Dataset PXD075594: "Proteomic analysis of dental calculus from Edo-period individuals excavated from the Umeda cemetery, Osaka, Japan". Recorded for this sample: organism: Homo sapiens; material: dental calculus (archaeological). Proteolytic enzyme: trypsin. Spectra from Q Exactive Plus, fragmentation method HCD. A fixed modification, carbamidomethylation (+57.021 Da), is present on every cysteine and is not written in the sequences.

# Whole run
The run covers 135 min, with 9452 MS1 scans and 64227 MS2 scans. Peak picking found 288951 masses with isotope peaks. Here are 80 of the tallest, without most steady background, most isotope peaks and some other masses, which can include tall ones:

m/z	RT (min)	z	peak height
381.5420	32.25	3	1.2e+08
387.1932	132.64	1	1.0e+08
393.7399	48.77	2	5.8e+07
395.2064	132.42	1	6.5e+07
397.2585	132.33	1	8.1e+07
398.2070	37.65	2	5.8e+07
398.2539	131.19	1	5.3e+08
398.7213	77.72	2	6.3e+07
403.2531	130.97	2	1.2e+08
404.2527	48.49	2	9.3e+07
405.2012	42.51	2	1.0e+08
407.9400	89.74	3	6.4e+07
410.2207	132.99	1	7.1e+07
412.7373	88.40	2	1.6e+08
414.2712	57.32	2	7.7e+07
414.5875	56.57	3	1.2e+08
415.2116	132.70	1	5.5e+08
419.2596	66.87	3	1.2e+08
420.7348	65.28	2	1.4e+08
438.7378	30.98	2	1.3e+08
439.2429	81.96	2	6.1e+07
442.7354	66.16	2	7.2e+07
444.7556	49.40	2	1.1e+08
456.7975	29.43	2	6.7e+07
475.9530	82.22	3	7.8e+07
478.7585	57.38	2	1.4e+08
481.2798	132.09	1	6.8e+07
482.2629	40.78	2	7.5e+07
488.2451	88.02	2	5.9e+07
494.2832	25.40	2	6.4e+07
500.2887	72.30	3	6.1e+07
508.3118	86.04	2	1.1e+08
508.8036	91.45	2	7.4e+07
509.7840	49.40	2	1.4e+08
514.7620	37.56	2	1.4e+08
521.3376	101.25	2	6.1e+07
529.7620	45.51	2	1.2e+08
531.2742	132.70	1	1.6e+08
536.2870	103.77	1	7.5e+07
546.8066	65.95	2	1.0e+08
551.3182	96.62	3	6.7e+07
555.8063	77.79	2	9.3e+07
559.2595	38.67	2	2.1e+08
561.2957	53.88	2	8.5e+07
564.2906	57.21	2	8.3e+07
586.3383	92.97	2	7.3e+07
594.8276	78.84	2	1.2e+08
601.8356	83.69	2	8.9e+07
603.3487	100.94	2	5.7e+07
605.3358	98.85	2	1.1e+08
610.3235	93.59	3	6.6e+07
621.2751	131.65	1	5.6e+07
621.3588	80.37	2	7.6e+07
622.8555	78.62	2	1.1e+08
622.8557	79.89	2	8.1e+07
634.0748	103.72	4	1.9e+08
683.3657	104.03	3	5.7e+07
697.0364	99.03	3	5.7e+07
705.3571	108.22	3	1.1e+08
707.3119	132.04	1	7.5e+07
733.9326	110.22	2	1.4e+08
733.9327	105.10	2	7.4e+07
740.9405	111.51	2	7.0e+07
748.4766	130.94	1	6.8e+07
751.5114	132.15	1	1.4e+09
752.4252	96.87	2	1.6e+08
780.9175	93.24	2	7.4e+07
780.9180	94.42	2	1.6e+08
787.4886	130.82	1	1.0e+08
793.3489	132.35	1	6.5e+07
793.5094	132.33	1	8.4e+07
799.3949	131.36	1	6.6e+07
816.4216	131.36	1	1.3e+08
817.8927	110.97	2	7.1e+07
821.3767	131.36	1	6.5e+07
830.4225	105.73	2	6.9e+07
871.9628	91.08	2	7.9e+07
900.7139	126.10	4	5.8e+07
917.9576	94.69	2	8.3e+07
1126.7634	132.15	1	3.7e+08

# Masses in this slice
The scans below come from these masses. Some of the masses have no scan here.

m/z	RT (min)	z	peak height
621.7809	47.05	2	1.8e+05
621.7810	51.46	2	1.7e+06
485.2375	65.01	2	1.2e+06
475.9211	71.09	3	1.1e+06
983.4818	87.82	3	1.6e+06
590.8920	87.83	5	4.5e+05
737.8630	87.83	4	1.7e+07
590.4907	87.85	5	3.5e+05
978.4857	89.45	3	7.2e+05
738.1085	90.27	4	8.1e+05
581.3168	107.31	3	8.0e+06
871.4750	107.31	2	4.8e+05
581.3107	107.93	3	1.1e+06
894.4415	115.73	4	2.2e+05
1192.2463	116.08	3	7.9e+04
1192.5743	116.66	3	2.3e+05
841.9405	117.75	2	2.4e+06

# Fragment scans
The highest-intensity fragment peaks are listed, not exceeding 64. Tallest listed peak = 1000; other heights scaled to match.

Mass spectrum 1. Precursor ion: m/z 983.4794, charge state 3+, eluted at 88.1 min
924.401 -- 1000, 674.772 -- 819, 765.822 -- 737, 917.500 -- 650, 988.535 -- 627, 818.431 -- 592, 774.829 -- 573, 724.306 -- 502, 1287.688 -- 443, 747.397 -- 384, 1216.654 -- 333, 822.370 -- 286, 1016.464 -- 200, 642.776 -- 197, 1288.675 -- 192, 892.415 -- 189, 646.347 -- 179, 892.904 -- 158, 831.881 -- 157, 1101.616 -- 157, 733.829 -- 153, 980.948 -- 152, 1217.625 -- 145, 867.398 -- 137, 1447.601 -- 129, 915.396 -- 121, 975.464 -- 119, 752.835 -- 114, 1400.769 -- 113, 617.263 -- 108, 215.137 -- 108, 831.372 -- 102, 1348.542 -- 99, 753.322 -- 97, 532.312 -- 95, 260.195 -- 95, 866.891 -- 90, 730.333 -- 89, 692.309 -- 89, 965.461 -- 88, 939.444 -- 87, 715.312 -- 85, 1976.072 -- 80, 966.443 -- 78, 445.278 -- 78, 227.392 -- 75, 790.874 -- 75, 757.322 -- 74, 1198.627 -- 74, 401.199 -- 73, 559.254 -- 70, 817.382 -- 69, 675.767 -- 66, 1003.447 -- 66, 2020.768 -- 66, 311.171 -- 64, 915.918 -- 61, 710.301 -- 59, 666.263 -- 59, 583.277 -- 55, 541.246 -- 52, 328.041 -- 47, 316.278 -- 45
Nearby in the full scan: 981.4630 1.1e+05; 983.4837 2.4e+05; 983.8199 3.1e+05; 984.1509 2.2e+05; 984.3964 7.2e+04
Identified fragments: 260.195 = y2 +IK, 445.278 = y4 +GQ, 532.312 = y5 +S, 646.347 = y6 +N, 747.397 = y7 +T, 818.431 = y8 +A, 917.500 = y9 +V, 988.535 = y10 +A, 1101.616 = y11 +L, 1216.654 = y12 +D, 1287.688 = y13 +A, 1400.769 = y14 +I, 730.333 = b6, 617.263 = b11++, 1348.542 = b12 +D, 674.772 = b12++, 1447.601 = b13 +V, 724.306 = b13++, 774.829 = b14++ +T, 831.372 = b15++ +I, 866.891 = b16++ +A, 924.401 = b17++ +D, 980.948 = b18++ +L, 1016.464 = b19++ +A, 1198.627 = y12-H2O, 666.263 = b12-NH3++, 715.312 = b13-H2O++, 765.822 = b14-H2O++, 822.370 = b15-H2O++, 915.396 = b17-H2O++, 215.137 = int(TI), 401.199 = int(TIAD), 831.881 = b15++ 13C, 867.398 = b16++ 13C
Proposed peptide: TM(+15.99)TSHRSGETEDVTIADLAVATNSGQIK (98%)

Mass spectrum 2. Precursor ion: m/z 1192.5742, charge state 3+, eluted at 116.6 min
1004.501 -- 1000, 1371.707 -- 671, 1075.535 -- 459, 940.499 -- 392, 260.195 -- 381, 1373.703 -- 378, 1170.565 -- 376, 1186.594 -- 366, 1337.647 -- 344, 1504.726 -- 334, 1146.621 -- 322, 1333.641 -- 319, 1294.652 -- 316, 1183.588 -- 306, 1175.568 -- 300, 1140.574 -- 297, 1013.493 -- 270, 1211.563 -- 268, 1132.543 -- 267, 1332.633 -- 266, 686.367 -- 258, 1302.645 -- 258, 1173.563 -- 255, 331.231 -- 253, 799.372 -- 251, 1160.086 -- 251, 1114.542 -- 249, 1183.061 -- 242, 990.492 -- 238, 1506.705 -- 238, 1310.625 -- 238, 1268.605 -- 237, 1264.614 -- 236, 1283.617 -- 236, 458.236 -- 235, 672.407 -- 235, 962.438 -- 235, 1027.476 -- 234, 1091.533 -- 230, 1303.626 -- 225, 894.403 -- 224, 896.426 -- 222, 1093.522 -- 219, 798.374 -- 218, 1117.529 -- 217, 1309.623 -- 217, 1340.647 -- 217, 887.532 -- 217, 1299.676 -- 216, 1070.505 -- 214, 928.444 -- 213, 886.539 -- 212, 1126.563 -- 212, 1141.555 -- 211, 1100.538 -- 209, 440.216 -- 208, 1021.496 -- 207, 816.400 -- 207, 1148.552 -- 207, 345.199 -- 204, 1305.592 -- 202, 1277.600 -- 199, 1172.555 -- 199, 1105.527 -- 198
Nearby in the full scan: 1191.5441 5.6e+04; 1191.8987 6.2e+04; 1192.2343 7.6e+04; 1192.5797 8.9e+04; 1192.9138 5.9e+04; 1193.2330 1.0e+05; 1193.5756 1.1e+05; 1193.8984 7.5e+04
Identified fragments: 260.195 = y2 +LK, 1004.501 = y9, 1075.535 = y10 +A, 1332.633 = y12 +EQ, 1504.726 = y14 +TA, 816.400 = b7, 1027.476 = b9 +NP, 940.499 = y9-CH4SO, 798.374 = b7-H2O, 799.372 = b7-NH3, 1170.565 = parent-CH4SO+++, 458.236 = int(FNPV), 1333.641 = y12 13C
Proposed peptide: ECVNVTINPTQFNPVQN(+0.98)LTAEQAPNSM(+15.99)DAILK via the M+2 peak (20%); or ECVNVTINPTQFN(+0.98)PVQNLTAEQAPNSM(+15.99)DAILK via the M+2 peak (15%); or ECVNVTIN(+0.98)PTQFNPVQNLTAEQAPNSM(+15.99)DAILK via the M+2 peak (10%); or ECVNVTINPTQFNPVQ(+0.98)NLTAEQAPNSM(+15.99)DAILK via the M+2 peak (5%)

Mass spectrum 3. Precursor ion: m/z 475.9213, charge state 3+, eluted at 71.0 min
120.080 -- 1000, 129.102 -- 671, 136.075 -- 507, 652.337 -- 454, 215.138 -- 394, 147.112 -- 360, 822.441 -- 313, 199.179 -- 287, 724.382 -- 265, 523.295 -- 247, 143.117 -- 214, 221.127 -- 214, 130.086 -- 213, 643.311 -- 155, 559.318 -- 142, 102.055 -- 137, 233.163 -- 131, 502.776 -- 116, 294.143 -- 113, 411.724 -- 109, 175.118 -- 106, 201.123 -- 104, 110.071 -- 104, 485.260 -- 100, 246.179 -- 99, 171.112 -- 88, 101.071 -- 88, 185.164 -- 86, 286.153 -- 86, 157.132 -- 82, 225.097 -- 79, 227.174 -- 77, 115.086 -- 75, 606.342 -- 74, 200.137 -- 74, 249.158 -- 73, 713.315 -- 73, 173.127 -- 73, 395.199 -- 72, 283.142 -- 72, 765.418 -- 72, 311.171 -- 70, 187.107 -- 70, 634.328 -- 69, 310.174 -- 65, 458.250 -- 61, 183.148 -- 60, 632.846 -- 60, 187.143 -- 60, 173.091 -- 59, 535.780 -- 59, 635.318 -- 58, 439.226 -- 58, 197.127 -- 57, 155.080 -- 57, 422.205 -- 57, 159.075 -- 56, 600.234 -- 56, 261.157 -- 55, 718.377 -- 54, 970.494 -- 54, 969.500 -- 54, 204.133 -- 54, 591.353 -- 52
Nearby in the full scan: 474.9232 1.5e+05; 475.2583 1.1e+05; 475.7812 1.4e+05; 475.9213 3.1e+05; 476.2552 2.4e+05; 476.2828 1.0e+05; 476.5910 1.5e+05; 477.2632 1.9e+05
Identified fragments: 147.112 = y1 +K, 204.133 = y2 +G, 523.295 = y4 +YR, 652.337 = y5 +E, 765.418 = y6 +I, 822.441 = y7 +G, 411.724 = y7++, 969.500 = y8 +F, 485.260 = y8++, 535.780 = y9++ +T, 129.102 = y1-H2O, 130.086 = y1-NH3, 187.107 = y2-NH3, 634.328 = y5-H2O, 225.097 = b2-H2O, 439.226 = b4-H2O, 643.311 = b6-H2O, 101.071 = a1, 143.117 = int(GI-CO), 171.112 = int(GI), 187.143 = int(IT-CO), 197.127 = int(IT-H2O), 215.138 = int(IT), 102.055 = E immonium, 120.080 = F immonium, 136.075 = Y immonium
Proposed peptide: QNITFGIEYRGK (99%)

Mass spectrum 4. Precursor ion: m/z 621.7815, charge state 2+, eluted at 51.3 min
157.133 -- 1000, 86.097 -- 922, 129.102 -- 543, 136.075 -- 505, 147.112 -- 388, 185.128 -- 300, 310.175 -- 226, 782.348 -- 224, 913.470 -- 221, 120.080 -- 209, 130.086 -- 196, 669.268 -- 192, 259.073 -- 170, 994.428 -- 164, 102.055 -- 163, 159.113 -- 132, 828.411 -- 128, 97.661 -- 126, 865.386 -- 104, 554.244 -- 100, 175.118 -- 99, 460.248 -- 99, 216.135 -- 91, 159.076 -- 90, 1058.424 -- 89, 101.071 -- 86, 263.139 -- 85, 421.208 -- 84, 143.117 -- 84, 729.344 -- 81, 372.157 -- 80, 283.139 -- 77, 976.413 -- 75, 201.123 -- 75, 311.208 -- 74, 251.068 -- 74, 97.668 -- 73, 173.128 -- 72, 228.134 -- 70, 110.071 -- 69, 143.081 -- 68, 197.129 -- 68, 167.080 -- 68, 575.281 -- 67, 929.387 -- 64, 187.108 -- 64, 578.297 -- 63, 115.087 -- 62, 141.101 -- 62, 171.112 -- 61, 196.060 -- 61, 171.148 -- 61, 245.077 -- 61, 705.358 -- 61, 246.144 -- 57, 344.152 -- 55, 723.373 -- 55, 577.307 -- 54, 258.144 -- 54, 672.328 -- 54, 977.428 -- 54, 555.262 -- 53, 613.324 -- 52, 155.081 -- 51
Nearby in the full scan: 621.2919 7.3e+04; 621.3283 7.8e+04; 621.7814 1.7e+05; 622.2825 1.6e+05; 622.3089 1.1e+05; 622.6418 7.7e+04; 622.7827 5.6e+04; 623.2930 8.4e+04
Identified fragments: 147.112 = y1 +K, 310.175 = y2 +Y, 554.244 = y4 +DE, 669.268 = y5 +D, 782.348 = y6 +L, 929.387 = y7 +M(+15.99), 1058.424 = y8 +E, 185.128 = b2 +AI, 129.102 = y1-H2O, 130.086 = y1-NH3, 421.208 = y3-H2O, 865.386 = y7-CH4SO, 994.428 = y8-CH4SO, 157.133 = a2, 245.077 = int(DE), 86.097 = L/I immonium, 102.055 = E immonium, 136.075 = Y immonium
Proposed peptide: AIEM(+15.99)LDDEYK (99%)

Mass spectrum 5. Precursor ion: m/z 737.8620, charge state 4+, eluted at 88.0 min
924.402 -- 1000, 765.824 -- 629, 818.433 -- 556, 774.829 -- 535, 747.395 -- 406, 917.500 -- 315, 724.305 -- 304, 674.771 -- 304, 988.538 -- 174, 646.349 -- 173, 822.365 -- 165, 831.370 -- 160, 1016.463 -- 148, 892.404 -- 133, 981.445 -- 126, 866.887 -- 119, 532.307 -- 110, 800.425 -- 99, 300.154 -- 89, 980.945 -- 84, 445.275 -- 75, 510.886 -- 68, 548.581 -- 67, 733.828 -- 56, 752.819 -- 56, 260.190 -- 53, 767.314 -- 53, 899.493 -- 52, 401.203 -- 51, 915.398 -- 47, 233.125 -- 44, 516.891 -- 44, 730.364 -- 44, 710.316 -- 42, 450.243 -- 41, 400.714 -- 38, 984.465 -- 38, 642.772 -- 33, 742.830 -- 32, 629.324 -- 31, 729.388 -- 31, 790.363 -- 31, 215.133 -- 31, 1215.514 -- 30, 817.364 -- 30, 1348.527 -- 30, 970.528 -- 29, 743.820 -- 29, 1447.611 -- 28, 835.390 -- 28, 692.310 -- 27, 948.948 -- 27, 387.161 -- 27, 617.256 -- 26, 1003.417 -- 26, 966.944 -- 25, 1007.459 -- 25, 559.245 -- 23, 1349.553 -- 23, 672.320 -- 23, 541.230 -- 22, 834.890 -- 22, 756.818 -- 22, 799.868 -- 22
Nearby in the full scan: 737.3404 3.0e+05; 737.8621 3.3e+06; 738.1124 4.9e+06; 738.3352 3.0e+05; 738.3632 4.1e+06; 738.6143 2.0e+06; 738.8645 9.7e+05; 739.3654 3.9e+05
The same neutral mass as scan 1, at another charge and at about the same time. The peaks in common include that scan's b19++, y4, y5, y6, y7, y8, y9 and y10.
Identified fragments: 445.275 = y4, 532.307 = y5 +S, 646.349 = y6 +N, 747.395 = y7 +T, 818.433 = y8 +A, 917.500 = y9 +V, 988.538 = y10 +A, 817.364 = b7, 1003.417 = b9 +GE, 617.256 = b11++ +TE, 1348.527 = b12 +D, 674.771 = b12++, 1447.611 = b13 +V, 724.305 = b13++, 774.829 = b14++ +T, 516.891 = b14+++, 831.370 = b15++ +I, 866.887 = b16++ +A, 924.402 = b17++ +D, 980.945 = b18++ +L, 1016.463 = b19++ +A, 835.390 = b24+++, 629.324 = y6-NH3, 729.388 = y7-H2O, 730.364 = y7-NH3, 800.425 = y8-H2O, 400.714 = y8-H2O++, 401.203 = y8-NH3++, 899.493 = y9-H2O, 970.528 = y10-H2O, 765.824 = b14-H2O++, 822.365 = b15-H2O++, 915.398 = b17-H2O++, 1007.459 = b19-H2O++, 300.154 = int(IAD), 387.161 = int(NSGQ), 981.445 = b18++ 13C
Proposed peptide: TM(+15.99)TSHRSGETEDVTIADLAVATNSGQIK (98%)

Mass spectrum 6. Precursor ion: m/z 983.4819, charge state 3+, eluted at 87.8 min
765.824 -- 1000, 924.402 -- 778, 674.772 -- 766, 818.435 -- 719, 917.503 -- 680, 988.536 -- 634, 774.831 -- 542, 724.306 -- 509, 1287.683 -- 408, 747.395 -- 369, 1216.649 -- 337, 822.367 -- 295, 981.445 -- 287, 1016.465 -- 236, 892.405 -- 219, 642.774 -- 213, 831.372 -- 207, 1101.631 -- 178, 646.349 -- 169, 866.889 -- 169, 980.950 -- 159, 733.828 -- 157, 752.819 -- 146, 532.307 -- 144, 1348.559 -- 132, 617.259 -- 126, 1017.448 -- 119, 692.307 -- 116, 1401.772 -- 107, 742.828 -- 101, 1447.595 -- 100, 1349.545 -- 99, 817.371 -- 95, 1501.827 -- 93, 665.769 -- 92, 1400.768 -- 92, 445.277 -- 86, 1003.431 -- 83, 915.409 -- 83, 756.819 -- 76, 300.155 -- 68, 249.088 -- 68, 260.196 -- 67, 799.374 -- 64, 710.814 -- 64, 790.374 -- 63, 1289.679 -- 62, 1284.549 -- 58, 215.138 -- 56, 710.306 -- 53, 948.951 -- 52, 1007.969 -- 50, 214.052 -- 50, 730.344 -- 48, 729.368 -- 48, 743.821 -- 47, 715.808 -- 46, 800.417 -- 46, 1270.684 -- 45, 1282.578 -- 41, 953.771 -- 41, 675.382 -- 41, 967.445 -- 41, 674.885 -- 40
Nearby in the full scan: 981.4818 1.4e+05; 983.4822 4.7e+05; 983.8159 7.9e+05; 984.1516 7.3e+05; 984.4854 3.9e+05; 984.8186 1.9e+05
Same neutral mass as scan 5, at another charge and at about the same time. Shared peaks include that scan's b19++, y4, y5, y6, y7, y8, y9 and y10.
Identified fragments: 260.196 = y2 +IK, 445.277 = y4 +GQ, 532.307 = y5 +S, 646.349 = y6 +N, 747.395 = y7 +T, 818.435 = y8 +A, 917.503 = y9 +V, 988.536 = y10 +A, 1101.631 = y11 +L, 1216.649 = y12 +D, 1287.683 = y13 +A, 1400.768 = y14 +I, 1501.827 = y15 +T, 249.088 = b2 +TM(+15.99), 1003.431 = b9, 617.259 = b11++ +TE, 674.772 = b12++ +D, 1447.595 = b13 +V, 724.306 = b13++, 774.831 = b14++ +T, 831.372 = b15++ +I, 866.889 = b16++ +A, 924.402 = b17++ +D, 980.950 = b18++ +L, 1016.465 = b19++ +A, 800.417 = y8-H2O, 1284.549 = b12-CH4SO, 665.769 = b12-H2O++, 765.824 = b14-H2O++, 822.367 = b15-H2O++, 915.409 = b17-H2O++, 215.138 = int(TI), 300.155 = int(IAD), 981.445 = b18++ 13C, 1401.772 = y14 13C
Proposed peptide: TM(+15.99)TSHRSGETEDVTIADLAVATNSGQIK (99%)

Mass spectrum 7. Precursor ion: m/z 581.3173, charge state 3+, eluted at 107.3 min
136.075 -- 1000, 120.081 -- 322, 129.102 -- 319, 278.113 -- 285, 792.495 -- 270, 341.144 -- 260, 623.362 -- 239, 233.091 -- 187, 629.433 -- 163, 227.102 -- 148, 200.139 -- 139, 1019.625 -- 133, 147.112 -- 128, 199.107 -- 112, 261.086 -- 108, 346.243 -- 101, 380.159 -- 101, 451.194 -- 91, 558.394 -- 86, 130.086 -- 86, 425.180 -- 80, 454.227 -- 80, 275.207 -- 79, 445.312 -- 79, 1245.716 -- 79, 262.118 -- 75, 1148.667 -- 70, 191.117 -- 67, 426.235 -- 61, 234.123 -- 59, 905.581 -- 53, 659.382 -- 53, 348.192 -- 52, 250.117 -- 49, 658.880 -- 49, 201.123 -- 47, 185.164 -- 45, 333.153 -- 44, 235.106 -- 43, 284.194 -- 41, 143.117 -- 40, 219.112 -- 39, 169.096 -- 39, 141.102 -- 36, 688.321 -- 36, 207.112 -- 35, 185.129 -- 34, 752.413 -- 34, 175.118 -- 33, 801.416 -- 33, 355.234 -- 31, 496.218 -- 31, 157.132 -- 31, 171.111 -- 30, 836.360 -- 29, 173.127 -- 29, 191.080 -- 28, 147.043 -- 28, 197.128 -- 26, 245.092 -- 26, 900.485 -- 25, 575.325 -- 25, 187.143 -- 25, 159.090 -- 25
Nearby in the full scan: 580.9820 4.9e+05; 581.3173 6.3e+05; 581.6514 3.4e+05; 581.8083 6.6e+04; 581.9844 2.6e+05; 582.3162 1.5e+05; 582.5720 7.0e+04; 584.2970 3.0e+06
Identified fragments: 147.112 = y1 +K, 275.207 = y2 +K, 346.243 = y3 +A, 445.312 = y4 +V, 558.394 = y5 +L, 629.433 = y6 +A, 792.495 = y7 +Y, 905.581 = y8 +I, 1019.625 = y9 +N, 1148.667 = y10 +E, 1245.716 = y11 +P, 623.362 = y11++, 658.880 = y12++ +A, 278.113 = b2 +YN, 425.180 = b3 +F, 496.218 = b4 +A, 836.360 = b7 +PEN, 129.102 = y1-H2O, 130.086 = y1-NH3, 261.086 = b2-NH3, 250.117 = a2, 141.102 = int(AP-CO), 143.117 = int(VA-CO), 157.132 = int(AL-CO), 169.096 = int(AP), 171.111 = int(VA), 185.129 = int(AL), 191.117 = int(FA-CO), 199.107 = int(PE-CO), 200.139 = int(AK), 207.112 = int(YA-CO), 219.112 = int(FA), 227.102 = int(PE), 234.123 = int(NF-CO), 235.106 = int(YA), 262.118 = int(NF), 284.194 = int(ALV), 333.153 = int(NFA), 341.144 = int(PEN), 348.192 = int(IYA), 355.234 = int(ALVA), 454.227 = int(PENI), 120.081 = F immonium, 136.075 = Y immonium, 659.382 = y12++ 13C
Proposed peptide: YNFAPENIYALVAKK via the M+1 peak (99%)

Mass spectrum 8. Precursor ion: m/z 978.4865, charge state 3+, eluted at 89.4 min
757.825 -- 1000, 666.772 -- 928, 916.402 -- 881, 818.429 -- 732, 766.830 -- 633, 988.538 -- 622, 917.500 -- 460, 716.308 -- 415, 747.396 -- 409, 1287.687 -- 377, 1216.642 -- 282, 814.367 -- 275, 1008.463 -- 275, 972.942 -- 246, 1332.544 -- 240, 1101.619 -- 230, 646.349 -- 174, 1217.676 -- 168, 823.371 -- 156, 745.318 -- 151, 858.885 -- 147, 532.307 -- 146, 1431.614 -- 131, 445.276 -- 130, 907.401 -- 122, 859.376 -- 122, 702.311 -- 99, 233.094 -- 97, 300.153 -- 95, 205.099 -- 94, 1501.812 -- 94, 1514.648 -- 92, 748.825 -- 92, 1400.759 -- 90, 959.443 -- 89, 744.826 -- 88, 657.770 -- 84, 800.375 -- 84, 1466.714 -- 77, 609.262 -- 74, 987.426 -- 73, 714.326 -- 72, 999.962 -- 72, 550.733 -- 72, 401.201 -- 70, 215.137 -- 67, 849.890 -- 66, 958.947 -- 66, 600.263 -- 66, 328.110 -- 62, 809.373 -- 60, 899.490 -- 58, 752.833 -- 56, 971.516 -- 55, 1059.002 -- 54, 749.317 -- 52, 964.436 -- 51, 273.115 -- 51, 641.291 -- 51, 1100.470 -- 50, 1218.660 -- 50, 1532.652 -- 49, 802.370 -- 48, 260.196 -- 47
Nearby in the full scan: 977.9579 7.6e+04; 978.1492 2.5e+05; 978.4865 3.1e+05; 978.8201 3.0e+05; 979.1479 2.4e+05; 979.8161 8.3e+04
Identified fragments: 260.196 = y2 +IK, 445.276 = y4 +GQ, 532.307 = y5 +S, 646.349 = y6 +N, 747.396 = y7 +T, 818.429 = y8 +A, 917.500 = y9 +V, 988.538 = y10 +A, 1101.619 = y11 +L, 1216.642 = y12 +D, 1287.687 = y13 +A, 1400.759 = y14 +I, 1501.812 = y15 +T, 233.094 = b2 +TM, 714.326 = b6, 987.426 = b9 +SGE, 609.262 = b11++ +TE, 1332.544 = b12 +D, 666.772 = b12++, 1431.614 = b13 +V, 716.308 = b13++, 1532.652 = b14 +T, 766.830 = b14++, 823.371 = b15++ +I, 858.885 = b16++ +A, 916.402 = b17++ +D, 972.942 = b18++ +L, 1008.463 = b19++ +A, 401.201 = y8-NH3++, 899.490 = y9-H2O, 971.516 = y10-NH3, 600.263 = b11-H2O++, 657.770 = b12-H2O++, 1514.648 = b14-H2O, 757.825 = b14-H2O++, 814.367 = b15-H2O++, 849.890 = b16-H2O++, 907.401 = b17-H2O++, 964.436 = b18-NH3++, 999.962 = b19-NH3++, 205.099 = a2, 1466.714 = parent++, 215.137 = int(TI), 273.115 = int(SGQ), 300.153 = int(IAD)
Proposed peptide: TMTSHRSGETEDVTIADLAVATNSGQIK via the M+1 peak (99%)

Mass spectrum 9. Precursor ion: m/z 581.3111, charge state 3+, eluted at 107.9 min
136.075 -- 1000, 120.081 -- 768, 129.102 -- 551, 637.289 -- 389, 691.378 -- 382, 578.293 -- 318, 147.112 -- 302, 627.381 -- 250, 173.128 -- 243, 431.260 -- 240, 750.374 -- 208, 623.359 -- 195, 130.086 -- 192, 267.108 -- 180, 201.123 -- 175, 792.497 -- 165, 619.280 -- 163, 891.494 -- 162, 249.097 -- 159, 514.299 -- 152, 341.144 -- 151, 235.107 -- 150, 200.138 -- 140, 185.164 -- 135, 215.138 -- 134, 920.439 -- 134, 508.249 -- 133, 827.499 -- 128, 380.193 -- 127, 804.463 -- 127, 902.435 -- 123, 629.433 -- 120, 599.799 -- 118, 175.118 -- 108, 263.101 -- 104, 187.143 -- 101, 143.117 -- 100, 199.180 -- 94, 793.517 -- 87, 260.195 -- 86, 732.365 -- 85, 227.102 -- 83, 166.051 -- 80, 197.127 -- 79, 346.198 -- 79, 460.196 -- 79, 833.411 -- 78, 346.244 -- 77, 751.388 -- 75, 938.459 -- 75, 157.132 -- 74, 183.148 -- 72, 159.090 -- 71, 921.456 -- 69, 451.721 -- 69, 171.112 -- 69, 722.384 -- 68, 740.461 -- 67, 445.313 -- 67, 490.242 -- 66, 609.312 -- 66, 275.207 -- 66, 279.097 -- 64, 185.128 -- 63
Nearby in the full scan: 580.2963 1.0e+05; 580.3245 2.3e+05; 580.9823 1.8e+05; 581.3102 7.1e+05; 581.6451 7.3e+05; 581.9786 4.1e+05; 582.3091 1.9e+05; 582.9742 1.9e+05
Identified fragments: 147.112 = y1 +K, 275.207 = y2 +K, 346.244 = y3 +A, 445.313 = y4 +V, 629.433 = y6 +AL, 792.497 = y7 +Y, 623.359 = y11++, 279.097 = b2 +YN(+0.98), 129.102 = y1-H2O, 130.086 = y1-NH3, 341.144 = int(PEN), 120.081 = F immonium, 136.075 = Y immonium
Proposed peptide: YN(+0.98)FAPENIYALVAKK (85%)

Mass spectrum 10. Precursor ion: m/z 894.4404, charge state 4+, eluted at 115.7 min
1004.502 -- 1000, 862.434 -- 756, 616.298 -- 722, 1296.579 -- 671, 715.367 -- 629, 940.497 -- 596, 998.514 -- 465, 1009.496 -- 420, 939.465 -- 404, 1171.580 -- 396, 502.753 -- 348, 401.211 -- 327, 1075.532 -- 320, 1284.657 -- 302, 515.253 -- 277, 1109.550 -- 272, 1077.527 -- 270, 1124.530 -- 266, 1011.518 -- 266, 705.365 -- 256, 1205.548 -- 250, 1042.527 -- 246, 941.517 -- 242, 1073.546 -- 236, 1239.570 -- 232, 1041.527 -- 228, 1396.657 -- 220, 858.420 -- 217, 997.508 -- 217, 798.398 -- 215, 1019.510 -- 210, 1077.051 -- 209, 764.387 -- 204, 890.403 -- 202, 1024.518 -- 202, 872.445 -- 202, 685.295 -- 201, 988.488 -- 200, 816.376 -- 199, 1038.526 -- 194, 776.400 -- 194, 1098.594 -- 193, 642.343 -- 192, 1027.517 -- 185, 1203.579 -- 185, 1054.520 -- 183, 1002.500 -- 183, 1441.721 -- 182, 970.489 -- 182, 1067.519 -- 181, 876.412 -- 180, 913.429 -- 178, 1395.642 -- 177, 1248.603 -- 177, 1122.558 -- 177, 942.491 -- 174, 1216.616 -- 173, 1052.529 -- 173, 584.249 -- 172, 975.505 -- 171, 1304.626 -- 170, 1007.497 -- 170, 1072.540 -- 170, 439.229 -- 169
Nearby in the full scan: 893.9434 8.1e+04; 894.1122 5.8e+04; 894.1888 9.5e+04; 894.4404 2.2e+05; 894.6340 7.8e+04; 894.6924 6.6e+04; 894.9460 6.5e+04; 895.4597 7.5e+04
Identified fragments: 1004.502 = y9, 502.753 = y9++, 1075.532 = y10 +A, 816.376 = b7, 776.400 = y7-NH3, 1019.510 = y19-H2O++, 1077.051 = y20-NH3++, 584.249 = b5-H2O, 685.295 = b6-H2O, 1009.496 = b9-H2O, 1239.570 = b11-NH3
Proposed peptide: ECVNVTINPTQFNPVQNLTAEQAPNSM(+15.99)DAILK via the M+2 peak (50%); or ECVNVTIN(+0.98)PTQFNPVQNLTAEQAPNSM(+15.99)DAILK via the M+1 peak (5%)
The 1 Da shift has two readings: isotope or deamidation.

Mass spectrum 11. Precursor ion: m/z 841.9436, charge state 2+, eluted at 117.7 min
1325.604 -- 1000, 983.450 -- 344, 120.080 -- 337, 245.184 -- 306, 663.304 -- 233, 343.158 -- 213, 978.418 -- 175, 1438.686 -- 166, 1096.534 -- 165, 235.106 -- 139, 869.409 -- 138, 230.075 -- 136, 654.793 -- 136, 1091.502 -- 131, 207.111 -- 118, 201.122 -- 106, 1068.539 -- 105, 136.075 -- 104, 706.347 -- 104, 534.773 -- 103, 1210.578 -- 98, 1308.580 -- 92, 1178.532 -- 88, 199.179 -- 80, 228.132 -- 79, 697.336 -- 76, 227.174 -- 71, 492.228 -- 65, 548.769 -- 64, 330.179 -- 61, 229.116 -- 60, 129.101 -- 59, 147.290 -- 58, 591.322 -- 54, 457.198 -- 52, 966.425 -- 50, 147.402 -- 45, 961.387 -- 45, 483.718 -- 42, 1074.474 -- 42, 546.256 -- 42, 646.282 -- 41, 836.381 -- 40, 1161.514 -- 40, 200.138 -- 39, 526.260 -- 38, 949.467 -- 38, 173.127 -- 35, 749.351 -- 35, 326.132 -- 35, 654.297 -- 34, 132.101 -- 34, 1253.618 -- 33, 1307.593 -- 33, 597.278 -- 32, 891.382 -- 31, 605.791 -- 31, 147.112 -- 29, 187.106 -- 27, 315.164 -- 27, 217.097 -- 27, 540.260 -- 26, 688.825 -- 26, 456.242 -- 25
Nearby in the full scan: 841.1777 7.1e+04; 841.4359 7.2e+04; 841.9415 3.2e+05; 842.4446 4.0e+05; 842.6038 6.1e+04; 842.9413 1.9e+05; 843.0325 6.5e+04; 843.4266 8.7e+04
Identified fragments: 132.101 = y1 +L, 245.184 = y2 +L, 235.106 = b2 +FS, 591.322 = b5 +ISR, 706.347 = b6 +D, 869.409 = b7 +Y, 983.450 = b8 +N, 492.228 = b8++, 1096.534 = b9 +L, 548.769 = b9++, 1210.578 = b10 +N, 605.791 = b10++, 1325.604 = b11 +D, 663.304 = b11++, 1438.686 = b12 +I, 227.174 = y2-H2O, 217.097 = b2-H2O, 330.179 = b3-H2O, 966.425 = b8-NH3, 483.718 = b8-NH3++, 540.260 = b9-NH3++, 597.278 = b10-NH3++, 1307.593 = b11-H2O, 1308.580 = b11-NH3, 654.297 = b11-H2O++, 654.793 = b11-NH3++, 207.111 = a2, 1068.539 = a9, 173.127 = int(SI-CO), 200.138 = int(NL-CO), 201.122 = int(SI), 228.132 = int(NL), 229.116 = int(DI), 230.075 = int(ND), 343.158 = int(LND), 456.242 = int(LNDI), 457.198 = int(NLND), 120.080 = F immonium, 136.075 = Y immonium
Proposed peptide: FSISRDYNLNDILL (99%)

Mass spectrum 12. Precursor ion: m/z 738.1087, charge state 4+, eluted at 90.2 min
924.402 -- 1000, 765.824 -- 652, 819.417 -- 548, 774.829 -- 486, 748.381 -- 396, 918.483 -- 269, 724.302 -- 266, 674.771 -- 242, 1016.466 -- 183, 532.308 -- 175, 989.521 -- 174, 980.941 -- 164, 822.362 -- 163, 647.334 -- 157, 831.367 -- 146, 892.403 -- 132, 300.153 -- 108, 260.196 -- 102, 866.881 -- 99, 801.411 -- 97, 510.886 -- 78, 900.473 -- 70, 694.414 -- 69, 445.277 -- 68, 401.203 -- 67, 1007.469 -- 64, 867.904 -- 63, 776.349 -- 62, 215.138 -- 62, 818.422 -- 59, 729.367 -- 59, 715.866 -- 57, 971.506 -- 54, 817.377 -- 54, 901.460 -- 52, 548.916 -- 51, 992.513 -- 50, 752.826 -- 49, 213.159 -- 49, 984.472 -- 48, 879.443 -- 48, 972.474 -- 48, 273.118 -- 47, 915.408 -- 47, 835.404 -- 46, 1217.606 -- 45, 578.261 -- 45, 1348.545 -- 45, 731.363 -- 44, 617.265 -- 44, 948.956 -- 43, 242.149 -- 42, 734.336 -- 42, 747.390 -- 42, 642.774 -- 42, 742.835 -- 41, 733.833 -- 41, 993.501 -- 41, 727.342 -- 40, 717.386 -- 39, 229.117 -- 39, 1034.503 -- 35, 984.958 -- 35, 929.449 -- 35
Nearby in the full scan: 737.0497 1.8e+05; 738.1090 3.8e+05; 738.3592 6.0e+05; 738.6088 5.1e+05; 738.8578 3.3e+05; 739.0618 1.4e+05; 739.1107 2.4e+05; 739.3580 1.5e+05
Against scan 6, this peptide measures about 0.98 Da heavier. The peaks in common include scan 6's b15++, b16++, b17++, b18++, b19++, y2, y4 and y5. Shifted by that mass: that scan's y6 to 647.334, y7 to 748.381, y8 to 819.417, y9 to 918.483, y10 to 989.521.
Identified fragments: 260.196 = y2 +IK, 445.277 = y4 +GQ, 532.308 = y5 +S, 647.334 = y6 +N(+0.98), 748.381 = y7 +T, 819.417 = y8 +A, 918.483 = y9 +V, 989.521 = y10 +A, 617.265 = b11++, 1348.545 = b12 +D, 674.771 = b12++, 724.302 = b13++ +V, 774.829 = b14++ +T, 831.367 = b15++ +I, 866.881 = b16++ +A, 578.261 = b16+++, 924.402 = b17++ +D, 980.941 = b18++ +L, 1016.466 = b19++ +A, 731.363 = y7-NH3, 801.411 = y8-H2O, 401.203 = y8-H2O++, 900.473 = y9-H2O, 901.460 = y9-NH3, 971.506 = y10-H2O, 765.824 = b14-H2O++, 822.362 = b15-H2O++, 915.408 = b17-H2O++, 1007.469 = b19-H2O++, 215.138 = int(TI), 229.117 = int(DL), 242.149 = int(QI), 273.118 = int(SGQ), 300.153 = int(IAD)
Proposed peptide: TM(+15.99)TSHRSGETEDVTIADLAVATN(+0.98)SGQIK (98%)

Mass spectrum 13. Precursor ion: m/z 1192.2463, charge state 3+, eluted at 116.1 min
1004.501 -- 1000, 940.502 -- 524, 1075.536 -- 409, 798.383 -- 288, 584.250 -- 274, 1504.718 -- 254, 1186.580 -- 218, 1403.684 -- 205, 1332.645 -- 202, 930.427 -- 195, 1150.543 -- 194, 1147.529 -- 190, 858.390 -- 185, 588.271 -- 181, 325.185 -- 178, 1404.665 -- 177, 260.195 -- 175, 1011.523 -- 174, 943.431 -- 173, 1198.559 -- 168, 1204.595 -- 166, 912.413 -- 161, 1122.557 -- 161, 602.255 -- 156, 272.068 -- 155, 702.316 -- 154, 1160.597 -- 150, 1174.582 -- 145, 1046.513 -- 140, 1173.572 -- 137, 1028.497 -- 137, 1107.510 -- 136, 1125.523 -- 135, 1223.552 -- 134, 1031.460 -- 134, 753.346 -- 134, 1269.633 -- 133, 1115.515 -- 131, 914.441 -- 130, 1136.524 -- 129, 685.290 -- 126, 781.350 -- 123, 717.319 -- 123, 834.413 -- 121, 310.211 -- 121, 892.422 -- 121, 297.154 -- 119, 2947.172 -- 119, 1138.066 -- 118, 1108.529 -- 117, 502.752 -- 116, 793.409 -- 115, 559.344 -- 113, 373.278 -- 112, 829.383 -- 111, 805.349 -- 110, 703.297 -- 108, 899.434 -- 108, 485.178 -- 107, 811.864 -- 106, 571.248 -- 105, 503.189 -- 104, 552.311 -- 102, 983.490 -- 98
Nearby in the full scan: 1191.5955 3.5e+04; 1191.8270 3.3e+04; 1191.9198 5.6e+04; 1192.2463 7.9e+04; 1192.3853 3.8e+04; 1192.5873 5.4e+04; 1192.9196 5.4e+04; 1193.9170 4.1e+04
Identified fragments: 260.195 = y2 +LK, 373.278 = y3 +I, 559.344 = y5 +DA, 793.409 = y7 +SM(+15.99), 1004.501 = y9 +PN, 502.752 = y9++, 1075.536 = y10 +A, 1332.645 = y12 +EQ, 1403.684 = y13 +A, 1504.718 = y14 +T, 503.189 = b4, 602.255 = b5 +V, 703.297 = b6 +T, 930.427 = b8 +IN, 940.502 = y9-CH4SO, 1186.580 = y11-NH3, 1150.543 = y21-H2O++, 272.068 = b2-H2O, 485.178 = b4-H2O, 584.250 = b5-H2O, 685.290 = b6-H2O, 798.383 = b7-H2O, 912.413 = b8-H2O, 297.154 = int(QAP), 325.185 = int(INP), 552.311 = int(PVQNL)
Proposed peptide: ECVNVTINPTQFN(+0.98)PVQNLTAEQAPNSM(+15.99)DAILK via the M+1 peak (70%); or ECVNVTINPTQ(+0.98)FNPVQNLTAEQAPNSM(+15.99)DAILK via the M+1 peak (20%)

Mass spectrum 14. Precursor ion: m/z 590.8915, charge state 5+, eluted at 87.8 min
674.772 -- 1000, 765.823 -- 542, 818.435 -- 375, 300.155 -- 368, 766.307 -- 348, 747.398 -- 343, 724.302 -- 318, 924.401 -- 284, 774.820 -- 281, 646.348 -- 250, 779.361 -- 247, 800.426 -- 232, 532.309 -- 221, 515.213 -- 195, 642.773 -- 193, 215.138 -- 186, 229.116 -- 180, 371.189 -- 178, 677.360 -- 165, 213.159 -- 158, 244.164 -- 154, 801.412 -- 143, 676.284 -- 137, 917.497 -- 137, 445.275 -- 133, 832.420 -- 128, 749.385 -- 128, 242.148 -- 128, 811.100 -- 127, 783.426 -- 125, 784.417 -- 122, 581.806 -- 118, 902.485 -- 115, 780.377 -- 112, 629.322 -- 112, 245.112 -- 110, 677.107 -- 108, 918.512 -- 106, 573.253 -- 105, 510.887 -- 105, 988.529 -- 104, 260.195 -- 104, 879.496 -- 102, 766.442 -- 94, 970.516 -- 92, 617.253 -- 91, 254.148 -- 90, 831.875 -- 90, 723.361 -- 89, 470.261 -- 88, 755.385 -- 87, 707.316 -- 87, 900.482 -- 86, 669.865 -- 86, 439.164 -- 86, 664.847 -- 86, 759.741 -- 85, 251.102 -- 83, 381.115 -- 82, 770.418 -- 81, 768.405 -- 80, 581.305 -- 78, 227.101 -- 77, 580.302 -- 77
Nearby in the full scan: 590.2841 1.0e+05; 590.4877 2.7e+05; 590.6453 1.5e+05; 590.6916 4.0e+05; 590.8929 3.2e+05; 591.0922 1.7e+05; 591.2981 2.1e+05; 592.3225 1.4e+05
Identified fragments: 260.195 = y2 +IK, 445.275 = y4 +GQ, 532.309 = y5 +S, 646.348 = y6 +N, 747.398 = y7 +T, 818.435 = y8 +A, 917.497 = y9 +V, 988.529 = y10 +A, 617.253 = b11++, 674.772 = b12++ +D, 724.302 = b13++ +V, 774.820 = b14++ +T, 924.401 = b17++ +IAD, 629.322 = y6-NH3, 800.426 = y8-H2O, 801.412 = y8-NH3, 900.482 = y9-NH3, 970.516 = y10-H2O, 765.823 = b14-H2O++, 766.307 = b14-NH3++, 215.138 = int(TI), 229.116 = int(DL), 242.148 = int(QI), 300.155 = int(IAD), 371.189 = int(ADLA)
Proposed peptide: TM(+15.99)TSHRSGETEDVTIADLAVATNSGQIK via the M+2 peak (90%)

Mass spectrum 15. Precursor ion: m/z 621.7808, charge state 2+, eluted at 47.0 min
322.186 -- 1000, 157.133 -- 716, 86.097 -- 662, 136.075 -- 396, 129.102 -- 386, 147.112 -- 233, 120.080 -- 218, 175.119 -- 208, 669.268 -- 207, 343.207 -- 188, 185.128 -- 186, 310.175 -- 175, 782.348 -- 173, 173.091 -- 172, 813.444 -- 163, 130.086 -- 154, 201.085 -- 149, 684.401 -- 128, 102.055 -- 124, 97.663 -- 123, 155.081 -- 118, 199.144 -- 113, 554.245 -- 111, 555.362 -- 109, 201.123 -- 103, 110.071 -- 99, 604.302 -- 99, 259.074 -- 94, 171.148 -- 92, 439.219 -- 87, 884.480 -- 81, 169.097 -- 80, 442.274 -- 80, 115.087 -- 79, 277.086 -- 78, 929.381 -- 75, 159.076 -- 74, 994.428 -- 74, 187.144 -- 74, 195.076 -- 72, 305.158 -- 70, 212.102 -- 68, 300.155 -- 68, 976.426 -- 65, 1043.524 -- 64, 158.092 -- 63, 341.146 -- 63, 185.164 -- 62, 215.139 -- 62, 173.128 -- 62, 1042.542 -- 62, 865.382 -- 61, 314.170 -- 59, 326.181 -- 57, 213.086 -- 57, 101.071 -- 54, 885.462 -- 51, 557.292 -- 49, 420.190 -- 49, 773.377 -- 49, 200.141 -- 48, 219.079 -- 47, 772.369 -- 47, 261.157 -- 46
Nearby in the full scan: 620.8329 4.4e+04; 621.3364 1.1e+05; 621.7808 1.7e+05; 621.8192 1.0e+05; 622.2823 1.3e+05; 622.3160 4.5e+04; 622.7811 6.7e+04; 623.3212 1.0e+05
Same precursor as scan 4, but 4 min earlier. Shared peaks include scan 4's b2, y1, y2, y4, y5, y6 and y7.
Identified fragments: 147.112 = y1 +K, 310.175 = y2 +Y, 439.219 = y3 +E, 554.245 = y4 +D, 669.268 = y5 +D, 782.348 = y6 +L, 929.381 = y7 +M(+15.99), 185.128 = b2 +AI, 314.170 = b3 +E, 129.102 = y1-H2O, 130.086 = y1-NH3, 994.428 = y8-CH4SO, 157.133 = a2, 86.097 = L/I immonium, 102.055 = E immonium, 136.075 = Y immonium
Proposed peptide: AIEM(+15.99)LDDEYK (99%)

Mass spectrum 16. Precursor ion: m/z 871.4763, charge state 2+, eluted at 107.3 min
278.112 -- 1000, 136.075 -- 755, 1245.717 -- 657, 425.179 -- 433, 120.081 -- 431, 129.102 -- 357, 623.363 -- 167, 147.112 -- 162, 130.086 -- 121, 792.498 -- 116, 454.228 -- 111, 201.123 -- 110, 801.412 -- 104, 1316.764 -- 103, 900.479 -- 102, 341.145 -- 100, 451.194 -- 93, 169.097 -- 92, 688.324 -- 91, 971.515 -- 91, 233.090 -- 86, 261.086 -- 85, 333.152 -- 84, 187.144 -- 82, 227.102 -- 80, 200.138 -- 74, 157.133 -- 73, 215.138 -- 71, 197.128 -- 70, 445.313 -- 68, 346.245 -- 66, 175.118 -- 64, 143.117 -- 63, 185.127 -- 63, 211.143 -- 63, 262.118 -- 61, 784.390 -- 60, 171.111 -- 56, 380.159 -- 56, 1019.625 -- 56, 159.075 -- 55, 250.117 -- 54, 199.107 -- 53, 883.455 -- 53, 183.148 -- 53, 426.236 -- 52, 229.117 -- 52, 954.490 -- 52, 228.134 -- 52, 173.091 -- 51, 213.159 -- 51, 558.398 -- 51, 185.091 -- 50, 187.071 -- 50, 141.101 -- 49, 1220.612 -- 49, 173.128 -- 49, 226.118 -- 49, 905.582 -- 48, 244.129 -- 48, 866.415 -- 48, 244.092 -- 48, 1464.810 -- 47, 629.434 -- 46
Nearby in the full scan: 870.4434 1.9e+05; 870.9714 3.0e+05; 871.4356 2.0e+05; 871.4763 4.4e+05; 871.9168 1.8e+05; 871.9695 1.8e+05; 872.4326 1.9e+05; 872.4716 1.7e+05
Identified fragments: 147.112 = y1 +K, 346.245 = y3 +AK, 445.313 = y4 +V, 558.398 = y5 +L, 629.434 = y6 +A, 792.498 = y7 +Y, 905.582 = y8 +I, 1019.625 = y9 +N, 1245.717 = y11 +PE, 623.363 = y11++, 1316.764 = y12 +A, 278.112 = b2 +YN, 425.179 = b3 +F, 129.102 = y1-H2O, 130.086 = y1-NH3, 261.086 = b2-NH3, 250.117 = a2, 141.101 = int(AP-CO), 143.117 = int(VA-CO), 157.133 = int(AL-CO), 169.097 = int(AP), 171.111 = int(VA), 185.127 = int(AL), 199.107 = int(PE-CO), 200.138 = int(AK), 213.159 = int(LV), 227.102 = int(PE), 228.134 = int(NI), 244.092 = int(EN), 262.118 = int(NF), 341.145 = int(PEN), 454.228 = int(PENI), 120.081 = F immonium, 136.075 = Y immonium
Proposed peptide: YNFAPENIYALVAKK via the M+1 peak (90%)

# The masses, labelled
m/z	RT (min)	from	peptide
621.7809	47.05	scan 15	AIEM(+15.99)LDDEYK
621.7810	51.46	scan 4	AIEM(+15.99)LDDEYK
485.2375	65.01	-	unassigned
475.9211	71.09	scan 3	QNITFGIEYRGK
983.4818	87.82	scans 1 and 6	TM(+15.99)TSHRSGETEDVTIADLAVATNSGQIK
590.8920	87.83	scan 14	TM(+15.99)TSHRSGETEDVTIADLAVATNSGQIK via the M+2 peak
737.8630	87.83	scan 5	TM(+15.99)TSHRSGETEDVTIADLAVATNSGQIK
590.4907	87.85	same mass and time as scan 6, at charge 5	TM(+15.99)TSHRSGETEDVTIADLAVATNSGQIK
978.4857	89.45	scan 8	TMTSHRSGETEDVTIADLAVATNSGQIK via the M+1 peak
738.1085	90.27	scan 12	TM(+15.99)TSHRSGETEDVTIADLAVATN(+0.98)SGQIK
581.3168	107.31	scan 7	YNFAPENIYALVAKK via the M+1 peak
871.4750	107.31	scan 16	YNFAPENIYALVAKK via the M+1 peak
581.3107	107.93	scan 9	YN(+0.98)FAPENIYALVAKK
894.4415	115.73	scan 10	ECVNVTINPTQFNPVQNLTAEQAPNSM(+15.99)DAILK via the M+2 peak (only a guess)
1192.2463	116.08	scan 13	ECVNVTINPTQFN(+0.98)PVQNLTAEQAPNSM(+15.99)DAILK via the M+1 peak (uncertain)
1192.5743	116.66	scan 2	ECVNVTINPTQFNPVQN(+0.98)LTAEQAPNSM(+15.99)DAILK via the M+2 peak (only a guess)
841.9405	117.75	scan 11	FSISRDYNLNDILL